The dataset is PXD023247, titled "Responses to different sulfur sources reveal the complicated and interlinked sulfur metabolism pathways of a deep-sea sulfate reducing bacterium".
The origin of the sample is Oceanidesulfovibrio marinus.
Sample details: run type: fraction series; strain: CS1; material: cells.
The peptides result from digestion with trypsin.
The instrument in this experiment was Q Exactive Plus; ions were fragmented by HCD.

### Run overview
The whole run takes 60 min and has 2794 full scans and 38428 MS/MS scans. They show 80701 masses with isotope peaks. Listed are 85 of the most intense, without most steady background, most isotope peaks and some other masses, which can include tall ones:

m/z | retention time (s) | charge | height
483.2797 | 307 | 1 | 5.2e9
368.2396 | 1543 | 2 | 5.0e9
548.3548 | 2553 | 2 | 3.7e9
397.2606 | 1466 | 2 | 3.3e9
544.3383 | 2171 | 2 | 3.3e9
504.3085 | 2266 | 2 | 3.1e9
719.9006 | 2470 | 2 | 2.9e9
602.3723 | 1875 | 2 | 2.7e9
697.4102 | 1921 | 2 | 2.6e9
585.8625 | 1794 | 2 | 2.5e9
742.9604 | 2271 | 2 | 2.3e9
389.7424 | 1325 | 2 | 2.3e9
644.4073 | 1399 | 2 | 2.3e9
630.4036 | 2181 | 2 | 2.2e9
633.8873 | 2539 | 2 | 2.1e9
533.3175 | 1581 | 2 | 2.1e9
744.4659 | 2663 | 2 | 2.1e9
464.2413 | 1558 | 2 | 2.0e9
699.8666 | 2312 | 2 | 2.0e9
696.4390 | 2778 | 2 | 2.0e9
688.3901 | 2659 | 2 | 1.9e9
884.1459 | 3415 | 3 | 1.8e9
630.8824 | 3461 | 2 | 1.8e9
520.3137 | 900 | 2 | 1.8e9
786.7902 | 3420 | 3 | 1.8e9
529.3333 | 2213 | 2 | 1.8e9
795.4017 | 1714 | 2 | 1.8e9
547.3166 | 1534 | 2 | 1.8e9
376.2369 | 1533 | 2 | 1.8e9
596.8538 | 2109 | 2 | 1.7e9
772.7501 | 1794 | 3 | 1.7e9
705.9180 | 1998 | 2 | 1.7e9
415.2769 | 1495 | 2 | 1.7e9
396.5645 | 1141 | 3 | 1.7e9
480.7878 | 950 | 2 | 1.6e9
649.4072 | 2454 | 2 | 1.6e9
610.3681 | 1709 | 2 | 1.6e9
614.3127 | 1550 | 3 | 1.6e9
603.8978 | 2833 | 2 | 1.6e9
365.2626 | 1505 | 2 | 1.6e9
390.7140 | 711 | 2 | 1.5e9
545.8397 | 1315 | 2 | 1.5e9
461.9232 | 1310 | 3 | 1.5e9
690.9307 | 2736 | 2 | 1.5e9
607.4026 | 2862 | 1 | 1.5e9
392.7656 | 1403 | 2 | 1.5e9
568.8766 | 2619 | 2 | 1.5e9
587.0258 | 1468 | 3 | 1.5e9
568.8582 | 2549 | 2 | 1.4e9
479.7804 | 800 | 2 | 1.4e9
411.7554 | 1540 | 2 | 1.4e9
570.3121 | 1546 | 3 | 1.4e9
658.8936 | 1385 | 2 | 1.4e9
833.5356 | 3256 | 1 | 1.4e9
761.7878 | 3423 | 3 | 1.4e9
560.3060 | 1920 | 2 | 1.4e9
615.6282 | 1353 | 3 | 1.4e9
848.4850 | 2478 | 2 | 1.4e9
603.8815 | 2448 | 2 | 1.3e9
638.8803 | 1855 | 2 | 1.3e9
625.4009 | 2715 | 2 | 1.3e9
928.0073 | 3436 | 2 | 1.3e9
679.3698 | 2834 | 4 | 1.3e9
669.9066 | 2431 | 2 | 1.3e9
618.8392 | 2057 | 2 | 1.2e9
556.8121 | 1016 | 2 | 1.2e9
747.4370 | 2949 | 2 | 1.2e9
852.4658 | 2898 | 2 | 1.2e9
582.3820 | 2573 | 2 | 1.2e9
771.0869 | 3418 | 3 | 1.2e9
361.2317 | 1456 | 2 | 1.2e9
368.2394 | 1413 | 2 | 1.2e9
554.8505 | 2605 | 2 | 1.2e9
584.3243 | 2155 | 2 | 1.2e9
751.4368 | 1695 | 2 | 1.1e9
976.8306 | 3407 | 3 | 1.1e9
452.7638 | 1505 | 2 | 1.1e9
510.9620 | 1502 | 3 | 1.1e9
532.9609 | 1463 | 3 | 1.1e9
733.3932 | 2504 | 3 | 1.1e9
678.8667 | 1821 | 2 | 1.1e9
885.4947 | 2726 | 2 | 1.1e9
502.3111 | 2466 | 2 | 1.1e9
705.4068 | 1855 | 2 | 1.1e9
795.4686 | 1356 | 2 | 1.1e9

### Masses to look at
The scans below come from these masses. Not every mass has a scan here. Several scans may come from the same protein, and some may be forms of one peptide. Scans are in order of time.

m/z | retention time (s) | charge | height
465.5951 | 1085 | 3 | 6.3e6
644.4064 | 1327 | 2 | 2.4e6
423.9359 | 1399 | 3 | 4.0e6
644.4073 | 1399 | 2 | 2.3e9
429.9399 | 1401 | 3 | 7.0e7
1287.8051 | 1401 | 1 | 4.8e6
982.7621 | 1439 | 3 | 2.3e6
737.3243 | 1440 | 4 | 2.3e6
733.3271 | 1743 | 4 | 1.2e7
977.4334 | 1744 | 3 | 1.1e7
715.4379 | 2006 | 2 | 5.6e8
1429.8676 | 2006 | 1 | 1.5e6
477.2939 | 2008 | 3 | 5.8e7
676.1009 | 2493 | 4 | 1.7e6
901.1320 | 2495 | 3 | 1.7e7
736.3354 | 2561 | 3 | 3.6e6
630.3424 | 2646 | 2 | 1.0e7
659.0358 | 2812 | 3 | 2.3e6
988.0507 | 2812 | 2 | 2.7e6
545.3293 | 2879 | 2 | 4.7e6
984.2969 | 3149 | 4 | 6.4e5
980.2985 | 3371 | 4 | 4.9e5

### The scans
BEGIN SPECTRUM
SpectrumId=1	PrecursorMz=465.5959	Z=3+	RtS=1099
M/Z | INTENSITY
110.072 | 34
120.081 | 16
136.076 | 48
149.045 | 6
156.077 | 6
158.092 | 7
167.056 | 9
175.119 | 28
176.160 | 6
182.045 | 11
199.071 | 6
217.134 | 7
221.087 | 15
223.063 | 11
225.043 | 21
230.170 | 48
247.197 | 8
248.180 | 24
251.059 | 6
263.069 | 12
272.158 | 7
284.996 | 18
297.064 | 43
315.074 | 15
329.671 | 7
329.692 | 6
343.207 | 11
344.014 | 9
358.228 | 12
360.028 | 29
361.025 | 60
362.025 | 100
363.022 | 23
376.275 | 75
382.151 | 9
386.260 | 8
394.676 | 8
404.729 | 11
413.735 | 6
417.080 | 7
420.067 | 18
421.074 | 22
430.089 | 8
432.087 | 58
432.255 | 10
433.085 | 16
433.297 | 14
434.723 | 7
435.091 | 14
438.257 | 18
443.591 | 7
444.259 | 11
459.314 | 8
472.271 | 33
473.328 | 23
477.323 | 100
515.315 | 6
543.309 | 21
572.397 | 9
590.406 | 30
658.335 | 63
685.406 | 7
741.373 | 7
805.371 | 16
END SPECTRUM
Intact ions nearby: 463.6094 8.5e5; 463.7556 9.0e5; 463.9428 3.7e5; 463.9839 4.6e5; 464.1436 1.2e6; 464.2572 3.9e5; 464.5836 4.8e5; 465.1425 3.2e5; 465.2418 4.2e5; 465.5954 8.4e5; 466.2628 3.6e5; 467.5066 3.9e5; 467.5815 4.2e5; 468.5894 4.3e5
Labelled peaks:
- y2, 477.323
- y1, 376.275
- b4, 658.335
- whole tag, 230.170
- b2, 472.271
- y3, 590.406
- b3, 543.309
- b5, 805.371
- b1, 358.228
- precursor-CH4SO 3+, 444.259
- y3-H2O, 572.397
- y2-H2O, 459.314
- b5-CH4SO, 741.373
- a3, 515.315
Candidates:
1) (+229.16)-QNADM(+15.99)LTK(+229.16) (prob. 0.99)

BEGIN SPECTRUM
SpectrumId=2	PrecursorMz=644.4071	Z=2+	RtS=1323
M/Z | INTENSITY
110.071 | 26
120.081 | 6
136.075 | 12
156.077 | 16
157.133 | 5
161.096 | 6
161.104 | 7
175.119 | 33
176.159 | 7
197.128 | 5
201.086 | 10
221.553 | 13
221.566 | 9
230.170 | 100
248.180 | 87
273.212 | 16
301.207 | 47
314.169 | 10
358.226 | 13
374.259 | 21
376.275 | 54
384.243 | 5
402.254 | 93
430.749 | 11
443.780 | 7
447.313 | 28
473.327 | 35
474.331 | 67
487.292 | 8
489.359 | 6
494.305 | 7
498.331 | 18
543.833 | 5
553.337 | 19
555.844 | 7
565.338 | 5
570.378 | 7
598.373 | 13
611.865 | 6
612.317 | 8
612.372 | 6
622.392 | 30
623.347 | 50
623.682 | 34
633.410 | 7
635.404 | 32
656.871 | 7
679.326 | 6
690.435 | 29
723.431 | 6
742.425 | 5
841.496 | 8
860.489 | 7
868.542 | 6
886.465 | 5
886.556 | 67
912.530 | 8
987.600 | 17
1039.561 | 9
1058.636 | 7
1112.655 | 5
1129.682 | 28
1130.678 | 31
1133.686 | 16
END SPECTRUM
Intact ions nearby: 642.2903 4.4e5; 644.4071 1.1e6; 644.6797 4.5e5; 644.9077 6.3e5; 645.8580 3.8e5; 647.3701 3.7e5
Labelled peaks:
- whole tag, 230.170
- b2, 402.254
- y7, 886.556
- y1, 376.275
- b1, 301.207
- precursor-H2O 2+, 635.404
- y5, 690.435
- y2, 447.313
- a2, 374.259
- y8, 987.600
- a1, 273.212
- b4, 598.373
- b7, 841.496
- b8, 912.530
- y4, 633.410
- y7 2+, 443.780
- y8 2+, 494.305
- a4, 570.378
- y7-H2O, 868.542
- b6, 742.425
- b2-H2O, 384.243
Candidates:
1) (+229.16)-ATPVGSVAK(+229.16) (prob. 0.99)

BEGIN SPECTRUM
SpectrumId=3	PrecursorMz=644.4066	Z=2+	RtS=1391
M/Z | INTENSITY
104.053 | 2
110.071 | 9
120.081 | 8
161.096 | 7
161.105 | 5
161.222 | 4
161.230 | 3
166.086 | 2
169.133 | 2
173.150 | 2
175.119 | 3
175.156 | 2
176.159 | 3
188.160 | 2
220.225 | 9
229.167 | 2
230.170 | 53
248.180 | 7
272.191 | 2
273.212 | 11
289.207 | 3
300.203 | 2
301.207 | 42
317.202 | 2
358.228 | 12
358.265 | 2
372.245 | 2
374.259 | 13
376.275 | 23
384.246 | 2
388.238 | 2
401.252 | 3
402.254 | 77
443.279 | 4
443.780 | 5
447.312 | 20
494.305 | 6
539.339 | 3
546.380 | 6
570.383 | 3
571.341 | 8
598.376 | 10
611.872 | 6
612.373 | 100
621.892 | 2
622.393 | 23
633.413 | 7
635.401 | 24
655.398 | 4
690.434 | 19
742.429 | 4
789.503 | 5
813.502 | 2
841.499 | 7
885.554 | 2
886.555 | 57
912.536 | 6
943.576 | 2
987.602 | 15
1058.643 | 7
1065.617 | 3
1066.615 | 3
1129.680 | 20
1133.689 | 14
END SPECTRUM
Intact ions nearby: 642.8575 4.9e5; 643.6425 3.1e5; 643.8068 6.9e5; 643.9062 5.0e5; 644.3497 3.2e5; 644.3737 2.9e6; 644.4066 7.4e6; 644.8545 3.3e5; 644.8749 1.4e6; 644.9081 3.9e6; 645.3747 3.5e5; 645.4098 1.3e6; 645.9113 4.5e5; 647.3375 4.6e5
Same precursor as scan 2. Shared peaks include that scan's y1, y2, y4, y5, y7, y7 2+, y8 and y8 2+.
Labelled peaks:
- b2, 402.254
- y7, 886.555
- whole tag, 230.170
- b1, 301.207
- precursor-H2O 2+, 635.401
- y1, 376.275
- y2, 447.312
- y5, 690.434
- y8, 987.602
- a2, 374.259
- a1, 273.212
- b4, 598.376
- b7, 841.499
- y4, 633.413
- y8 2+, 494.305
- b8, 912.536
- y3, 546.380
- y7 2+, 443.780
- y6, 789.503
- b5, 655.398
- b6, 742.429
- a4, 570.383
- b2-H2O, 384.246
- y1-H2O, 358.265
- a7, 813.502
Candidates:
1) (+229.16)-ATPVGSVAK(+229.16) (prob. 0.99)

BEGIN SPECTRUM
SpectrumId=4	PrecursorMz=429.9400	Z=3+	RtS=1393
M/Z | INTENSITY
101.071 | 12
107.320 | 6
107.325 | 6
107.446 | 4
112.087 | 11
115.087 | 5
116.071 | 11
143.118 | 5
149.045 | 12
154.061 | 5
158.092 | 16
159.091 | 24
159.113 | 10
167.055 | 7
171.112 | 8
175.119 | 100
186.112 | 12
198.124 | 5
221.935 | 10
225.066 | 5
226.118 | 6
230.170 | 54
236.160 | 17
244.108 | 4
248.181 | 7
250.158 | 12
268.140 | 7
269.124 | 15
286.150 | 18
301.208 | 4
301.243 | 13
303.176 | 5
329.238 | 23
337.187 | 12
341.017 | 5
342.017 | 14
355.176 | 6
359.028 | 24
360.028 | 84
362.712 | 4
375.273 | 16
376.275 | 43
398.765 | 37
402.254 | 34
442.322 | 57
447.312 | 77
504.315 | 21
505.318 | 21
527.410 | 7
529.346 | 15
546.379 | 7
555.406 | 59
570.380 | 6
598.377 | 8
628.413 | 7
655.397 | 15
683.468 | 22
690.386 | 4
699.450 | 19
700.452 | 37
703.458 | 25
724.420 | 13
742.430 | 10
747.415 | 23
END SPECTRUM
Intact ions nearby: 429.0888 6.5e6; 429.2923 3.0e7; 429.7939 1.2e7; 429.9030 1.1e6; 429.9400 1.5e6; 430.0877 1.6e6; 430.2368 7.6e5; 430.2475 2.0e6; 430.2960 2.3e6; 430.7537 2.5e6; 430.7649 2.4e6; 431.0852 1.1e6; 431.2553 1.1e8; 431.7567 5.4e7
The same neutral mass as scan 3, at another charge and at about the same time. The peaks in common include that scan's b1, b2, b4, b5, b6, y1, y2 and y3.
Labelled peaks:
- y2, 447.312
- whole tag, 230.170
- y1, 376.275
- b2, 402.254
- b5, 655.397
- b6-H2O, 724.420
- b6, 742.430
- b4, 598.377
- y3, 546.379
- a4, 570.380
- b1, 301.208
Candidates:
1) (+229.16)-ATPVGSVAK(+229.16) (prob. 0.99)

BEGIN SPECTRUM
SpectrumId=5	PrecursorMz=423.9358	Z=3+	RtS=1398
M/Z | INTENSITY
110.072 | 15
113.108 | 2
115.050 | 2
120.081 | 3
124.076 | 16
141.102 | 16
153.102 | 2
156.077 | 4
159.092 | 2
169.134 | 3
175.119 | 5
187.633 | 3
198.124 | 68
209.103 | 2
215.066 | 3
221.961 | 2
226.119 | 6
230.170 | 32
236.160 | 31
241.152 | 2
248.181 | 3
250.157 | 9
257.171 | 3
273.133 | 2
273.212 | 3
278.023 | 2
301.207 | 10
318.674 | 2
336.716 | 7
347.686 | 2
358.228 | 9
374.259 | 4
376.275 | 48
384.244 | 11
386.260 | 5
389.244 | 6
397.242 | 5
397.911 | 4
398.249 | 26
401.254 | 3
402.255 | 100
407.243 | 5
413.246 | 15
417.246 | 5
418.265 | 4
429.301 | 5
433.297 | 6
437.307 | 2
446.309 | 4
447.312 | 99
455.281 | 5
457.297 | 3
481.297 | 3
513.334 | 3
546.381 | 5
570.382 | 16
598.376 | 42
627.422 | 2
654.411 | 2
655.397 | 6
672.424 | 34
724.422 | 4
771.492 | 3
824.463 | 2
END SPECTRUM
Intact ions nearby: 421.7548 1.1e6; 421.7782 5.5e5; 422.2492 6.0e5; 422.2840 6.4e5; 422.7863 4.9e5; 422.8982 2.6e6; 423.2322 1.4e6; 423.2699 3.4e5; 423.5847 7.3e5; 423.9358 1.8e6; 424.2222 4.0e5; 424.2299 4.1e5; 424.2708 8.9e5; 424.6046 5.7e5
Against scan 4, this peptide measures about 18.01 Da lighter. Recurring here: scan 4's b1, b2, b4, b5, y1, y2 and y3. Shifted by that mass: scan 4's b6 to 724.422.
Labelled peaks:
- b2, 402.255
- y2, 447.312
- y1, 376.275
- b4, 598.376
- y5, 672.424
- whole tag, 230.170
- a4, 570.382
- b2-H2O, 384.244
- b1, 301.207
- y5 2+, 336.716
- b5, 655.397
- internal VGS(-18.01), 226.119
- y2-H2O, 429.301
- y3, 546.381
- a2, 374.259
- b6, 724.422
- precursor-NH3 3+, 418.265
- y6, 771.492
- b3-H2O, 481.297
- a1, 273.212
- y5-H2O, 654.411
Candidates:
1) (+229.16)-ATPVGS(-18.01)VAK(+229.16) (prob. 0.90)

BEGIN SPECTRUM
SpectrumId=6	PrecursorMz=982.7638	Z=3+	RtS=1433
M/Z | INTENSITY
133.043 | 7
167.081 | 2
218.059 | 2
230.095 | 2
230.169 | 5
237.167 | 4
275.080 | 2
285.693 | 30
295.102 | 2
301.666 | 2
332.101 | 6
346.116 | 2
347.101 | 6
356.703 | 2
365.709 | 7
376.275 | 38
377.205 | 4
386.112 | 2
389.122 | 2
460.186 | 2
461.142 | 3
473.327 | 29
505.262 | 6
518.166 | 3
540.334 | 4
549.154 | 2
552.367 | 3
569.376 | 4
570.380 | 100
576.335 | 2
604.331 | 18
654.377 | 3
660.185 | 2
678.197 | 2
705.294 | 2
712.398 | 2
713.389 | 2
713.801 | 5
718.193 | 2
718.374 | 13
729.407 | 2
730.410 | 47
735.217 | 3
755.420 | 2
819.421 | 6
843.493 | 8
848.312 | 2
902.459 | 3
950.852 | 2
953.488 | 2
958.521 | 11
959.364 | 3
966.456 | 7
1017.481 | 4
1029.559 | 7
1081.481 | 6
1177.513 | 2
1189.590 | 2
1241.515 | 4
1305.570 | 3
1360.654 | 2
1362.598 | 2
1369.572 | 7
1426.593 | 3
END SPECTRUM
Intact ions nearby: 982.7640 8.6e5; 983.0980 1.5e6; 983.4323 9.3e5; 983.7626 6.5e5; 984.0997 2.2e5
Labelled peaks:
- y3, 570.380
- y4, 730.410
- y1, 376.275
- y3 2+, 285.693
- y2, 473.327
- b3, 604.331
- b4, 718.374
- y6, 958.521
- y5, 843.493
- b6, 966.456
- imm C(cam), 133.043
- y4 2+, 365.709
- b9, 1369.572
- y7, 1029.559
- internal C(+57.02)AD, 347.101
- b2, 505.262
- b7, 1081.481
- b5, 819.421
- internal C(+57.02)GN, 332.101
- whole tag, 230.169
- b8, 1241.515
- y2 2+, 237.167
- b7-CH4SO, 1017.481
- b1, 377.205
- b3-CH4SO, 540.334
- b6-CH4SO, 902.459
- b9-CH4SO, 1305.570
- y3-H2O, 552.367
- b4-CH4SO, 654.377
- internal DC(+57.02)QG, 461.142
- b10, 1426.593
- internal NC(+57.02), 275.080
- y4-NH3, 713.389
- y8, 1189.590
- y10, 1360.654
- internal GC(+57.02)GN, 389.122
- internal GC(+57.02), 218.059
- a3, 576.335
- b8-CH4SO, 1177.513
- internal C(+57.02)ADI, 460.186
- b10-CH4SO, 1362.598
- b5-CH4SO, 755.420
- internal C(+57.02)QG, 346.116
- y4-H2O, 712.398
Candidates:
1) (+229.16)-M(+15.99)QVNTM(+15.99)DC(+57.02)QGC(+57.02)GNC(+57.02)ADIC(+57.02)PPK(+229.16) (prob. 0.99)

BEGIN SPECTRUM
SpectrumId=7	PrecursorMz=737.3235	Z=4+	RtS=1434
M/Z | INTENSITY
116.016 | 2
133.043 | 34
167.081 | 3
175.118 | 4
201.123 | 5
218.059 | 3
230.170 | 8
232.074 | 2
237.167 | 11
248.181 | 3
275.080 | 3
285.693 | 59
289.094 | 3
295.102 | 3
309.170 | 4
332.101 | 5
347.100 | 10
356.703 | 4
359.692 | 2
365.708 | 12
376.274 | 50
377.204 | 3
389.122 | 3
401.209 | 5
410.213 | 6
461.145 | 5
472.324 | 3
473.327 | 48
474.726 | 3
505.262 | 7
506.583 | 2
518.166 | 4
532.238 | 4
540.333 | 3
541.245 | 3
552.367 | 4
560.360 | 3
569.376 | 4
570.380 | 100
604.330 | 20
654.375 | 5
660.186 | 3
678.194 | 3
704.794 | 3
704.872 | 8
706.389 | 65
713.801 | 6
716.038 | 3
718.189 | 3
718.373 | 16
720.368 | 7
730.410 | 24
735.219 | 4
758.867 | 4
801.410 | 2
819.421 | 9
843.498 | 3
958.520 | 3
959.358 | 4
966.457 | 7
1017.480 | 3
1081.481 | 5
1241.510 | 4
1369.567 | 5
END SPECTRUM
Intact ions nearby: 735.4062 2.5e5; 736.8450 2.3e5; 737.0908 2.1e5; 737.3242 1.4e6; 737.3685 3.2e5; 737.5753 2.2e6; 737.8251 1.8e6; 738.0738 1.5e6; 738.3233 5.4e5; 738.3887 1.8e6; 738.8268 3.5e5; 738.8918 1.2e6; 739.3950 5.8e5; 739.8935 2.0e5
The same neutral mass as scan 6, in a different charge state and at about the same time. Shared peaks include scan 6's y2, y2 2+, y3, y3 2+, y4, y4 2+, y5 and y6.
Labelled peaks:
- y3, 570.380
- y3 2+, 285.693
- y1, 376.274
- y2, 473.327
- imm C(cam), 133.043
- y4, 730.410
- b3, 604.330
- b4, 718.373
- y4 2+, 365.708
- y2 2+, 237.167
- internal C(+57.02)AD, 347.100
- b5, 819.421
- whole tag, 230.170
- b2, 505.262
- b6, 966.457
- internal C(+57.02)GN, 332.101
- b7, 1081.481
- b9, 1369.567
- internal DC(+57.02)QG, 461.145
- b4-CH4SO, 654.375
- b8, 1241.510
- y3-H2O, 552.367
- b7-CH4SO, 1017.480
- y6, 958.520
- b1, 377.204
- internal GC(+57.02)GN, 389.122
- y5, 843.498
- internal C(+57.02)Q, 289.094
- internal NC(+57.02), 275.080
- internal GC(+57.02), 218.059
- b3-CH4SO, 540.333
- b5-H2O, 801.410
- internal C(+57.02)A, 232.074
Candidates:
1) (+229.16)-M(+15.99)QVNTM(+15.99)DC(+57.02)QGC(+57.02)GNC(+57.02)ADIC(+57.02)PPK(+229.16) (prob. 0.99)

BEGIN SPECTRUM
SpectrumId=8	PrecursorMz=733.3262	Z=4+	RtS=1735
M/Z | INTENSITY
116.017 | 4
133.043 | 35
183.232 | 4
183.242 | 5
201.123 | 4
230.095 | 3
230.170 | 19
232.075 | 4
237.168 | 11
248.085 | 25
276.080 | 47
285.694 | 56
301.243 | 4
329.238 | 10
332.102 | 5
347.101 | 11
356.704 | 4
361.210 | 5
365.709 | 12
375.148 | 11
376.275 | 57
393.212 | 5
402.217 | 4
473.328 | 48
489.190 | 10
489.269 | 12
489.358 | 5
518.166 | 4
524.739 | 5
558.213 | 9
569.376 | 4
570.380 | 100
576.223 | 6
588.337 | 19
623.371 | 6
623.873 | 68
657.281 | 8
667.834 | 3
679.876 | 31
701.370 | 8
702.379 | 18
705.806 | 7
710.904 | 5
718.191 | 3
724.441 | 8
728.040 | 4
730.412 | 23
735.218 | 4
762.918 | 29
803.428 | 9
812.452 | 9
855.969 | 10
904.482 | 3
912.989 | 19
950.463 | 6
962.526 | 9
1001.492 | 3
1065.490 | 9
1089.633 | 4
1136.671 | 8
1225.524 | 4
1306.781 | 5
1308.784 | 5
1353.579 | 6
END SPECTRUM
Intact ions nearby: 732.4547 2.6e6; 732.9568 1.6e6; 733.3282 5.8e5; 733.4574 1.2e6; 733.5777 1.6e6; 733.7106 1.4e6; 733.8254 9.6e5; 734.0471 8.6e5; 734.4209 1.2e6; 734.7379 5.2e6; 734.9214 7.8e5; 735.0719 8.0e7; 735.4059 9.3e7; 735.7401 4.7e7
Relative to scan 7, this peptide measures about 15.99 Da lighter. Recurring here: scan 7's y1, y2, y2 2+, y3, y3 2+, y4 and y4 2+. Moved by the same mass: that scan's b1 to 361.210, b2 to 489.269, b3 to 588.337, b4 to 702.379, b5 to 803.428.
Labelled peaks:
- y3, 570.380
- y1, 376.275
- y3 2+, 285.694
- y2, 473.328
- imm C(cam), 133.043
- y4, 730.412
- b3, 588.337
- whole tag, 230.170
- b4, 702.379
- y4 2+, 365.709
- b2, 489.269
- internal C(+57.02)AD, 347.101
- y2 2+, 237.168
- b5, 803.428
- b7, 1065.490
- b6, 950.463
- b9, 1353.579
- internal C(+57.02)GN, 332.102
- b1, 361.210
- b8, 1225.524
- internal C(+57.02)A, 232.075
- b7-CH4SO, 1001.492
Candidates:
1) (+229.16)-MQVNTM(+15.99)DC(+57.02)QGC(+57.02)GNC(+57.02)ADIC(+57.02)PPK(+229.16) (prob. 0.99)

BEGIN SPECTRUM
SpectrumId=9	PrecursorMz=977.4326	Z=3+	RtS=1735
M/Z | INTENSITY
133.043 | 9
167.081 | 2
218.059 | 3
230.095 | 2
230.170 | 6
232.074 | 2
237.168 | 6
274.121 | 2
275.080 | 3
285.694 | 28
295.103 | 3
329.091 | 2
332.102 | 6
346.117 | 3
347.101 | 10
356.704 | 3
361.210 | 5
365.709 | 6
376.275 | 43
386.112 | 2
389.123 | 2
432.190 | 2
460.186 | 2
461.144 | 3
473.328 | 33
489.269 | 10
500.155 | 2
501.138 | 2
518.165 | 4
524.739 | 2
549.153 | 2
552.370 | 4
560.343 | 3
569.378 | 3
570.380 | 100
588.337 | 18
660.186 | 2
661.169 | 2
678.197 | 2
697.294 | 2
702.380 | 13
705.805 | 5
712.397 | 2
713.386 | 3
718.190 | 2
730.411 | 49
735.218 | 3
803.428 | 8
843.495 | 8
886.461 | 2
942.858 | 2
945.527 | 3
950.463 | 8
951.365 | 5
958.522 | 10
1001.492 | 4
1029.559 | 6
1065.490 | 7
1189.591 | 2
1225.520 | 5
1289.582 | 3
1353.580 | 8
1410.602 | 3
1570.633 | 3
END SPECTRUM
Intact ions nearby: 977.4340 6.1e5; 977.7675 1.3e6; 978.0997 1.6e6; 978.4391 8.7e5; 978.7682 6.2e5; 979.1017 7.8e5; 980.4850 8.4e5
Same neutral mass as scan 8, in a different charge state and at about the same time. Recurring here: that scan's b9, y1, y2, y2 2+, y3, y3 2+, y4 and y4 2+.
Labelled peaks:
- y3, 570.380
- y4, 730.411
- y1, 376.275
- y2, 473.328
- y3 2+, 285.694
- b3, 588.337
- b4, 702.380
- y6, 958.522
- b2, 489.269
- internal C(+57.02)AD, 347.101
- imm C(cam), 133.043
- b9, 1353.580
- b6, 950.463
- b5, 803.428
- y5, 843.495
- b7, 1065.490
- whole tag, 230.170
- y7, 1029.559
- internal C(+57.02)GN, 332.102
- y4 2+, 365.709
- y2 2+, 237.168
- b1, 361.210
- b8, 1225.520
- y3-H2O, 552.370
- b7-CH4SO, 1001.492
- a3, 560.343
- internal GC(+57.02), 218.059
- internal DC(+57.02)QG, 461.144
- b10, 1410.602
- b11, 1570.633
- internal NC(+57.02), 275.080
- y4-NH3, 713.386
- b9-CH4SO, 1289.582
- internal C(+57.02)QG, 346.117
- internal GC(+57.02)GN, 389.123
- y8, 1189.591
- internal C(+57.02)A, 232.074
- b6-CH4SO, 886.461
- y4-H2O, 712.397
- internal IC(+57.02), 274.121
- internal C(+57.02)ADI, 460.186
Candidates:
1) (+229.16)-MQVNTM(+15.99)DC(+57.02)QGC(+57.02)GNC(+57.02)ADIC(+57.02)PPK(+229.16) (prob. 0.99)

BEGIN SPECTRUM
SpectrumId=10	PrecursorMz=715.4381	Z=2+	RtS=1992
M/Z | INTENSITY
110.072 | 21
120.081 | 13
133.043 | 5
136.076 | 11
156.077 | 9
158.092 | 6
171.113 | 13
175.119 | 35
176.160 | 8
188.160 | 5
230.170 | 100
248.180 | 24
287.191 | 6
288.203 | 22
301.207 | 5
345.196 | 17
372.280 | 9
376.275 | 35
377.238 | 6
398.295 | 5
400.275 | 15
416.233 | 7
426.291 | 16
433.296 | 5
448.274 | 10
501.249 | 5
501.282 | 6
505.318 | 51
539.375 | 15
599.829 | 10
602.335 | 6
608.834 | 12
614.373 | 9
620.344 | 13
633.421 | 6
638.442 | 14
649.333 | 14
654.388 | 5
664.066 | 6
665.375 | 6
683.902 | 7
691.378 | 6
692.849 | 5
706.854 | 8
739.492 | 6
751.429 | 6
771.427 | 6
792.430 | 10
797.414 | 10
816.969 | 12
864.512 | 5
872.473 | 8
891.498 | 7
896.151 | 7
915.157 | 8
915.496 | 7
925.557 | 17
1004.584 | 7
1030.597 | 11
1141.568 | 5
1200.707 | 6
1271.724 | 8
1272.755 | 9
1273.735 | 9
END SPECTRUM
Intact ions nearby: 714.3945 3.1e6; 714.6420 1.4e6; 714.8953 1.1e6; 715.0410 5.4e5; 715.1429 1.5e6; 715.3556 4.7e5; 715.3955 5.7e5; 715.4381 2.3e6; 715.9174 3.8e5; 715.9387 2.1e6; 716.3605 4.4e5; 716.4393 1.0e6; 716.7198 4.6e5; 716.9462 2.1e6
Labelled peaks:
- whole tag, 230.170
- y2, 505.318
- y1, 376.275
- b7, 925.557
- b2, 426.291
- b3, 539.375
- b4, 638.442
- y3, 620.344
- y5, 792.430
- y6, 891.498
- y7, 1004.584
- y3-H2O, 602.335
- y4, 691.378
- b5, 739.492
- a2, 398.295
Candidates:
1) (+229.16)-PVLVTADEK(+229.16) (prob. 0.99)

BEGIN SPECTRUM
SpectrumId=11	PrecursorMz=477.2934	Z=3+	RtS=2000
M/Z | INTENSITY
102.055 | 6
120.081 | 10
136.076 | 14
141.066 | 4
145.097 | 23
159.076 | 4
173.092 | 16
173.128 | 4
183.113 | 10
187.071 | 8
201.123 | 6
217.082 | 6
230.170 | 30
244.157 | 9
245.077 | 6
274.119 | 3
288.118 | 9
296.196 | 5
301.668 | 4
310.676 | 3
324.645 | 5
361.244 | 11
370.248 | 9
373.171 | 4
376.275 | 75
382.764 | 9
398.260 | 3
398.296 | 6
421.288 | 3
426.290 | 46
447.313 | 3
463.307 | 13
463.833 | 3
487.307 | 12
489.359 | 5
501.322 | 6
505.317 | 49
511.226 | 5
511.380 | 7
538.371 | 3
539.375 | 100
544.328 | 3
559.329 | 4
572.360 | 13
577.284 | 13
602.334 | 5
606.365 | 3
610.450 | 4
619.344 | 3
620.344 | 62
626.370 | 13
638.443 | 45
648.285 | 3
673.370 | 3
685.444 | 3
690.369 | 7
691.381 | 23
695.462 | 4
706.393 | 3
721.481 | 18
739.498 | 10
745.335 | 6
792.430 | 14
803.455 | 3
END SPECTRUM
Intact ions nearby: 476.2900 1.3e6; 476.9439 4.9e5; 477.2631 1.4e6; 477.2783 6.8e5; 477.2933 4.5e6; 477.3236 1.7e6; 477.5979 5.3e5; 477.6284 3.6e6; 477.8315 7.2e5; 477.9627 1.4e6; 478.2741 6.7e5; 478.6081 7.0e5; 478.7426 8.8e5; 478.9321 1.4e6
Same neutral mass as scan 10, at another charge and at about the same time. Shared peaks include that scan's b2, b3, b4, y1, y2, y3, y4 and y5.
Labelled peaks:
- b3, 539.375
- y1, 376.275
- y3, 620.344
- y2, 505.317
- b2, 426.290
- b4, 638.443
- whole tag, 230.170
- y4, 691.381
- internal TA-CO, 145.097
- b5-H2O, 721.481
- internal TA, 173.092
- y5, 792.430
- y2-H2O, 487.307
- internal VT-H2O, 183.113
- internal TAD, 288.118
- y2-H2O 2+, 244.157
- internal AD, 187.071
- a3, 511.380
- a2, 398.296
- internal DE, 245.077
- imm E, 102.055
- internal VT, 201.123
- internal DE-CO, 217.082
- y3-H2O, 602.334
- a4, 610.450
- internal AD-CO, 159.076
- internal VT-CO, 173.128
- y3-H2O 2+, 301.668
- y4-H2O, 673.370
- y3 2+, 310.676
Candidates:
1) (+229.16)-PVLVTADEK(+229.16) (prob. 0.99)

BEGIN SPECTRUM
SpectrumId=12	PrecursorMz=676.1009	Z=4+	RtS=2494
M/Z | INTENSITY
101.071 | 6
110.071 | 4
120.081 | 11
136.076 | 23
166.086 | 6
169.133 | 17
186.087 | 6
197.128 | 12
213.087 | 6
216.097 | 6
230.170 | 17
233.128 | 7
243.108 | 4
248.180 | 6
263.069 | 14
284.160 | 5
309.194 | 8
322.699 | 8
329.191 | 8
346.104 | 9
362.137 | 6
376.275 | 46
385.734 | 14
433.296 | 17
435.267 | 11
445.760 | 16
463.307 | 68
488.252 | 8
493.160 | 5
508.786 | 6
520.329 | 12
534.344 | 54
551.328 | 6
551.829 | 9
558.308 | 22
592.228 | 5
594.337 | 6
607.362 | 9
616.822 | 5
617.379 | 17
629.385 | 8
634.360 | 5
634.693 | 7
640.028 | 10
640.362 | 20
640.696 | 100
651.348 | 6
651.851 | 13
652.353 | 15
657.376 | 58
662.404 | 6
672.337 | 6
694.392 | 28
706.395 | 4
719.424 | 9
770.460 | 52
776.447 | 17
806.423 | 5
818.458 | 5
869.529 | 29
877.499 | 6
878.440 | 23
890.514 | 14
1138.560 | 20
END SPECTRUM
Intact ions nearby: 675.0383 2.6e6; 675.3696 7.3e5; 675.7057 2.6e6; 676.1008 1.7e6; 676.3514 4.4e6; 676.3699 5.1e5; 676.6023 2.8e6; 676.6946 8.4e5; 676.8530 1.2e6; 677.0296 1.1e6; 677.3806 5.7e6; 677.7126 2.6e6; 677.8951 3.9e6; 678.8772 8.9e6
Labelled peaks:
- y2, 463.307
- b4, 657.376
- y3, 534.344
- b5, 770.460
- y1, 376.275
- b6, 869.529
- imm Y, 136.076
- b3, 558.308
- y6, 776.447
- whole tag, 230.170
- internal M(+15.99)D, 263.069
- y5, 719.424
- a4, 629.385
- y4-H2O 2+, 322.699
- internal NT, 216.097
- internal GQ, 186.087
- y4, 662.404
- imm Q, 101.071
- y7, 877.499
- internal VM(+15.99)D, 362.137
- internal M(+15.99)DTE, 493.160
- internal GGQ, 243.108
Candidates:
1) (+229.16)-DVNVLVM(+15.99)DTEVYSNTGGQASK(+229.16) (prob. 0.99)

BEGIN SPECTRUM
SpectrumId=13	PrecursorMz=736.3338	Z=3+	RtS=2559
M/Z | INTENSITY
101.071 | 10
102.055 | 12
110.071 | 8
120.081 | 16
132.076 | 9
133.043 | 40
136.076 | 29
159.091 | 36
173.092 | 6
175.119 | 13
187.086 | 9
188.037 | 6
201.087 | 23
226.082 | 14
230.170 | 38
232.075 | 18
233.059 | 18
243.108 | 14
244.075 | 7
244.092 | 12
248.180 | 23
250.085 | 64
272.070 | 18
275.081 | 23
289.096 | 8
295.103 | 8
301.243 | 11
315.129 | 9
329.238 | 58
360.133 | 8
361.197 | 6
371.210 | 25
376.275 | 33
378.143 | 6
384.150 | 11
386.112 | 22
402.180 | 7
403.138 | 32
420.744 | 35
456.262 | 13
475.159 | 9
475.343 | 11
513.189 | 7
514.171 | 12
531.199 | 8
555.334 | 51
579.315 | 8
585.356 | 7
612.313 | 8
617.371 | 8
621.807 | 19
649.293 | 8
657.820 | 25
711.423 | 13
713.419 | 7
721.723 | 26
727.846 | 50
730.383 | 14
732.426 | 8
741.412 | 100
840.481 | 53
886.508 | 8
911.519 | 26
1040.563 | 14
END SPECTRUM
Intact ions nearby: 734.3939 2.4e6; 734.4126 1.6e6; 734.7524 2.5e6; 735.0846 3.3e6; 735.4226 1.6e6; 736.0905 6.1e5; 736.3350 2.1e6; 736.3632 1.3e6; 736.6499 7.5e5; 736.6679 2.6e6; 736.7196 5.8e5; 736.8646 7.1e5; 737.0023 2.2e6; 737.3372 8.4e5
Labelled peaks:
- b4, 741.412
- y2, 250.085
- b1, 329.238
- b5, 840.481
- b3, 555.334
- imm C(cam), 133.043
- whole tag, 230.170
- imm W, 159.091
- internal QC(+57.02)N, 403.138
- b6, 911.519
- y2-H2O, 232.075
- b7, 1040.563
- imm E, 102.055
- a1, 301.243
- imm Q, 101.071
- internal AEN, 315.129
- y4-NH3, 475.159
- y3-H2O, 360.133
- internal QC(+57.02)NQ, 531.199
- a4, 713.419
- internal C(+57.02)IQ, 402.180
- y3, 378.143
Candidates:
1) (+229.16)-VPEWVAENC(+57.02)IQC(+57.02)NQC(+57.02)A (prob. 0.99)

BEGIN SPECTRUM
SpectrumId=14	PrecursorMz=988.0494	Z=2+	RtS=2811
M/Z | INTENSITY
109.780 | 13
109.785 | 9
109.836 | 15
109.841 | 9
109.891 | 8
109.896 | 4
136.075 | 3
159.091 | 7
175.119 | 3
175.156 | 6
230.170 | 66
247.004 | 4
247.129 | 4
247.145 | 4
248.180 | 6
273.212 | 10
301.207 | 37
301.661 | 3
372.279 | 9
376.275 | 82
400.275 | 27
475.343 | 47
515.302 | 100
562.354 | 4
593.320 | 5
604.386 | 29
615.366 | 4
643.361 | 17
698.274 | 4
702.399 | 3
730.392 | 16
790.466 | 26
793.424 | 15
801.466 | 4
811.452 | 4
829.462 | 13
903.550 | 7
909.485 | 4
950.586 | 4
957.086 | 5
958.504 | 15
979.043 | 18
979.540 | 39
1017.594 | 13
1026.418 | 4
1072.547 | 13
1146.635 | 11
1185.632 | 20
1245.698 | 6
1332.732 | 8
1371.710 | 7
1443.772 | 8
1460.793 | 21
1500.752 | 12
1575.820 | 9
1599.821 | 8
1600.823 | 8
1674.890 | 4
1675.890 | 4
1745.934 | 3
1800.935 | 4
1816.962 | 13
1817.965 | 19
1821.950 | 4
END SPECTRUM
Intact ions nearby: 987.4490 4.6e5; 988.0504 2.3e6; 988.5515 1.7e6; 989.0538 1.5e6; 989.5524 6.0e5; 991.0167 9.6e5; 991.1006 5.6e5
Labelled peaks:
- b3, 515.302
- y1, 376.275
- whole tag, 230.170
- y2, 475.343
- precursor-NH3 2+, 979.540
- b1, 301.207
- y3, 604.386
- b2, 400.275
- y4, 790.466
- y10, 1460.793
- b9, 1185.632
- precursor-H2O 2+, 979.043
- b4, 643.361
- b5, 730.392
- b7, 958.504
- b6, 829.462
- b8, 1072.547
- y6, 1017.594
- b11, 1500.752
- y7, 1146.635
- a1, 273.212
- y11, 1575.820
- a2, 372.279
- b12 M+1, 1600.823
- y10-NH3, 1443.772
- b12, 1599.821
- y9, 1332.732
- b10, 1371.710
- y5, 903.550
- imm W, 159.091
- y8, 1245.698
- y12 M+1, 1675.890
- a6, 801.466
- b6-H2O, 811.452
- a4, 615.366
- y12, 1674.890
- a5, 702.399
Candidates:
1) (+229.16)-AVDQSVENLWEVK(+229.16) (prob. 0.99)

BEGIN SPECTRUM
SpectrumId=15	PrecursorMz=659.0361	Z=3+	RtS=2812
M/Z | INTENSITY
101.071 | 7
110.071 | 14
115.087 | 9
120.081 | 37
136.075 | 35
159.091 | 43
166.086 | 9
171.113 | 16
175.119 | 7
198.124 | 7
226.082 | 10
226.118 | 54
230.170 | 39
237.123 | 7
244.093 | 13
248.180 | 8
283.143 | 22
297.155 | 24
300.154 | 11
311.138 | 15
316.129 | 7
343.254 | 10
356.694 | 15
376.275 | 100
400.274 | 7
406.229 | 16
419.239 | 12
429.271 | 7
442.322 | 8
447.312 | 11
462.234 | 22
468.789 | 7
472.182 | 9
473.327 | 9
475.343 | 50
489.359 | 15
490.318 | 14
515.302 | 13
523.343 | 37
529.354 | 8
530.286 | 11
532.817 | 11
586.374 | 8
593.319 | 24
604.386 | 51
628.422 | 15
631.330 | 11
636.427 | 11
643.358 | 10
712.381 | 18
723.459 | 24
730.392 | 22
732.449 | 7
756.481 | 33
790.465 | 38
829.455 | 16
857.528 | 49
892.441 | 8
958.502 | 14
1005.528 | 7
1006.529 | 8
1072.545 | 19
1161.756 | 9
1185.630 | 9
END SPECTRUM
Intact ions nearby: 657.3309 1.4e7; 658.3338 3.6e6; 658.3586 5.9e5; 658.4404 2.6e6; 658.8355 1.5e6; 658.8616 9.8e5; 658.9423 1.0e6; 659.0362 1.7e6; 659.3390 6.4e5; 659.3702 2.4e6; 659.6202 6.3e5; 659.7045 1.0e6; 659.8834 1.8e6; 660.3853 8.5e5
The same neutral mass as scan 14, at another charge and at about the same time. Recurring here: that scan's b6, b7, b8, b9, y1, y2, y3 and y4.
Labelled peaks:
- y1, 376.275
- y3, 604.386
- y2, 475.343
- imm W, 159.091
- whole tag, 230.170
- y4, 790.465
- b5, 730.392
- b8, 1072.545
- b5-H2O, 712.381
- b6, 829.455
- b7, 958.502
- b3, 515.302
- b4, 643.358
- b9, 1185.630
- y3-H2O, 586.374
- b2, 400.274
- imm Q, 101.071
Candidates:
1) (+229.16)-AVDQSVENLWEVK(+229.16) (prob. 0.99)

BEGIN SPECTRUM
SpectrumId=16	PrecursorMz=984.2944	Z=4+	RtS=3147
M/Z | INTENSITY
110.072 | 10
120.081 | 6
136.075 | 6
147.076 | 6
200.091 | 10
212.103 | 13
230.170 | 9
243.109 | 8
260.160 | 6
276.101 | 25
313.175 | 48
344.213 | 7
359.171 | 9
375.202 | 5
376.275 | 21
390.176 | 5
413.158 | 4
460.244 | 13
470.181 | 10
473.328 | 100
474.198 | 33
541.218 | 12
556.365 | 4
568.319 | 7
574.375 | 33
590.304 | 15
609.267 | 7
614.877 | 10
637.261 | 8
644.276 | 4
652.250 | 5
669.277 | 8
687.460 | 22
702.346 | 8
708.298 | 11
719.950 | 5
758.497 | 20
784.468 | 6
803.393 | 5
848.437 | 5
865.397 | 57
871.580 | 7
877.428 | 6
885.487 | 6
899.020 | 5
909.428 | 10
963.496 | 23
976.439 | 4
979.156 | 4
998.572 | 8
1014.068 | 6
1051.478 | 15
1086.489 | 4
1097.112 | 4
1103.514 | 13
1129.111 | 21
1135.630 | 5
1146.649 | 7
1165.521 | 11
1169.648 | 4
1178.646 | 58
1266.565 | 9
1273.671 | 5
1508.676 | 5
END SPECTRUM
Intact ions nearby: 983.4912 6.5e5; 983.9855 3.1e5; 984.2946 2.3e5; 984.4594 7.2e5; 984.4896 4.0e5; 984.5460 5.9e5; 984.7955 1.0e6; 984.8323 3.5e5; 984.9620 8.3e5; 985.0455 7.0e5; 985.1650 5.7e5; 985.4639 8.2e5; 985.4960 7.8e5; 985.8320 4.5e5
Labelled peaks:
- y2, 473.328
- b17 2+, 1178.646
- y3, 574.375
- internal PNFD, 474.198
- y4, 687.460
- b16 2+, 1129.111
- y1, 376.275
- y5, 758.497
- internal PN, 212.103
- internal PNFDYA, 708.298
- b7 2+, 614.877
- internal PNF, 359.171
- whole tag, 230.170
- internal PNFDY, 637.261
- y6, 871.580
- b1, 344.213
- b10 2+, 784.468
- b14 2+, 1014.068
- imm F, 120.081
- imm Y, 136.075
- b9 2+, 719.950
- b12 2+, 899.020
- y3-H2O, 556.365
- b17-H2O 2+, 1169.648
Candidates:
1) (+229.16)-NPALVM(+15.99)K(+229.16)PIETQTETEVPNFDYAIALTPK(+229.16) (prob. 0.99)

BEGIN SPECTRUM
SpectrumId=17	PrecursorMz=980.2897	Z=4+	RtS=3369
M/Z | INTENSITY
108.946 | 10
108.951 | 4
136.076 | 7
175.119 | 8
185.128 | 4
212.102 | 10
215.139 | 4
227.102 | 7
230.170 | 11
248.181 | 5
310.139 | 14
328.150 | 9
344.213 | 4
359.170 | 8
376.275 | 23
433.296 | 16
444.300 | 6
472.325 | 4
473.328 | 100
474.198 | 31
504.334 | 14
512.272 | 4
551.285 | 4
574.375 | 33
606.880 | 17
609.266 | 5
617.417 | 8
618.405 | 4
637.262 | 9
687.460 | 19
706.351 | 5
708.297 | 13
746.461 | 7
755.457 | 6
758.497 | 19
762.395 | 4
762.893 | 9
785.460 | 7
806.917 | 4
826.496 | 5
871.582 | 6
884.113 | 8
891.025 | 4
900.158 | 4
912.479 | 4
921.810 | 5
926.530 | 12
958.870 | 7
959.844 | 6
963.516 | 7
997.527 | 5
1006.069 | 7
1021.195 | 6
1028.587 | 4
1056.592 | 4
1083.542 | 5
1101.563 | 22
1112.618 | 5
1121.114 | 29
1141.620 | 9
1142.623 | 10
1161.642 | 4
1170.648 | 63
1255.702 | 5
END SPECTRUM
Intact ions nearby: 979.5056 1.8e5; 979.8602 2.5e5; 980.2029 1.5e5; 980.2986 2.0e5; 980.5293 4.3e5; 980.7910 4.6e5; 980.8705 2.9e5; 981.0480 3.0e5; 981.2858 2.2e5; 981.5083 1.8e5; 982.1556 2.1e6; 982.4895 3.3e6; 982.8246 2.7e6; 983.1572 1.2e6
Compared with scan 16, this peptide measures about 16.02 Da lighter. Shared peaks include scan 16's b1, y1, y2, y3, y4, y5 and y6. Moved by the same mass, divided by the ion's charge: scan 16's b7 2+ to 606.880, b12 2+ to 891.025, b14 2+ to 1006.069, b16 2+ to 1121.114, b17 2+ to 1170.648.
Labelled peaks:
- y2, 473.328
- b17 2+, 1170.648
- y3, 574.375
- internal PNFD, 474.198
- b16 2+, 1121.114
- y1, 376.275
- y5, 758.497
- y4, 687.460
- b7 2+, 606.880
- internal PNFDYA, 708.297
- whole tag, 230.170
- internal PN, 212.102
- internal PNFDY, 637.262
- internal PNF, 359.170
- b14 2+, 1006.069
- imm Y, 136.076
- y6, 871.582
- b15 2+, 1056.592
- b1, 344.213
- b17-H2O 2+, 1161.642
- b12 2+, 891.025
- internal LT, 215.139
- internal AL, 185.128
Candidates:
1) (+229.16)-NPALVMK(+229.16)PIETQTETEVPNFDYAIALTPK(+229.16) (prob. 0.90)
Probably co-isolated: (+229.16)-TIPDASDATPETLAALNTPEDIALLR (3+), giving y1 175.119, b2 444.300, y4 472.325, y8 926.530, b9 1101.563, y10 1141.620

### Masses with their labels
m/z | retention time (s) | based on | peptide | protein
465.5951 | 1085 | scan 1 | (+229.16)-QNADM(+15.99)LTK(+229.16) | nifJ
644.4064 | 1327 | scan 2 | (+229.16)-ATPVGSVAK(+229.16) | nifJ
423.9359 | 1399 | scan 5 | (+229.16)-ATPVGS(-18.01)VAK(+229.16) | nifJ
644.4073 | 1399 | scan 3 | (+229.16)-ATPVGSVAK(+229.16) | nifJ
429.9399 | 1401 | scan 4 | (+229.16)-ATPVGSVAK(+229.16) | nifJ
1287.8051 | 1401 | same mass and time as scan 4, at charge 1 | (+229.16)-ATPVGSVAK(+229.16) | nifJ
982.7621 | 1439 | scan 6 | (+229.16)-M(+15.99)QVNTM(+15.99)DC(+57.02)QGC(+57.02)GNC(+57.02)ADIC(+57.02)PPK(+229.16) | nifJ
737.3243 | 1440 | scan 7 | (+229.16)-M(+15.99)QVNTM(+15.99)DC(+57.02)QGC(+57.02)GNC(+57.02)ADIC(+57.02)PPK(+229.16) | nifJ
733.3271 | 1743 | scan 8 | (+229.16)-MQVNTM(+15.99)DC(+57.02)QGC(+57.02)GNC(+57.02)ADIC(+57.02)PPK(+229.16) | nifJ
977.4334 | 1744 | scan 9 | (+229.16)-MQVNTM(+15.99)DC(+57.02)QGC(+57.02)GNC(+57.02)ADIC(+57.02)PPK(+229.16) | nifJ
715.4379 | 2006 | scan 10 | (+229.16)-PVLVTADEK(+229.16) | nifJ
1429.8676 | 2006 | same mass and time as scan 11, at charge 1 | (+229.16)-PVLVTADEK(+229.16) | nifJ
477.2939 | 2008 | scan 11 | (+229.16)-PVLVTADEK(+229.16) | nifJ
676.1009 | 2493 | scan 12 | (+229.16)-DVNVLVM(+15.99)DTEVYSNTGGQASK(+229.16) | nifJ
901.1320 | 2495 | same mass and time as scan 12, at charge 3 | (+229.16)-DVNVLVM(+15.99)DTEVYSNTGGQASK(+229.16) | nifJ
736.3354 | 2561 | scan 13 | (+229.16)-VPEWVAENC(+57.02)IQC(+57.02)NQC(+57.02)A | nifJ
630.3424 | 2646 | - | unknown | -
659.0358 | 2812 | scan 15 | (+229.16)-AVDQSVENLWEVK(+229.16) | nifJ
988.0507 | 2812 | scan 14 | (+229.16)-AVDQSVENLWEVK(+229.16) | nifJ
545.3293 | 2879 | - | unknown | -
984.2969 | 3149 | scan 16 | (+229.16)-NPALVM(+15.99)K(+229.16)PIETQTETEVPNFDYAIALTPK(+229.16) | nifJ
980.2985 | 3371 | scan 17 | (+229.16)-NPALVMK(+229.16)PIETQTETEVPNFDYAIALTPK(+229.16) | nifJ

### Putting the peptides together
- Scans 1, 2, 3, 4, 5, 6, 7, 8, 9, 10, 11, 12, 13, 14, 15, 16 and 17: 8 peptides of Pyruvate:ferredoxin oxidoreductase (nifJ, A0ABX6NC80). These scans cover residues 602-614, 678-693, 703-711, 735-784, 951-958 and 987-1016 of its 1219 residues.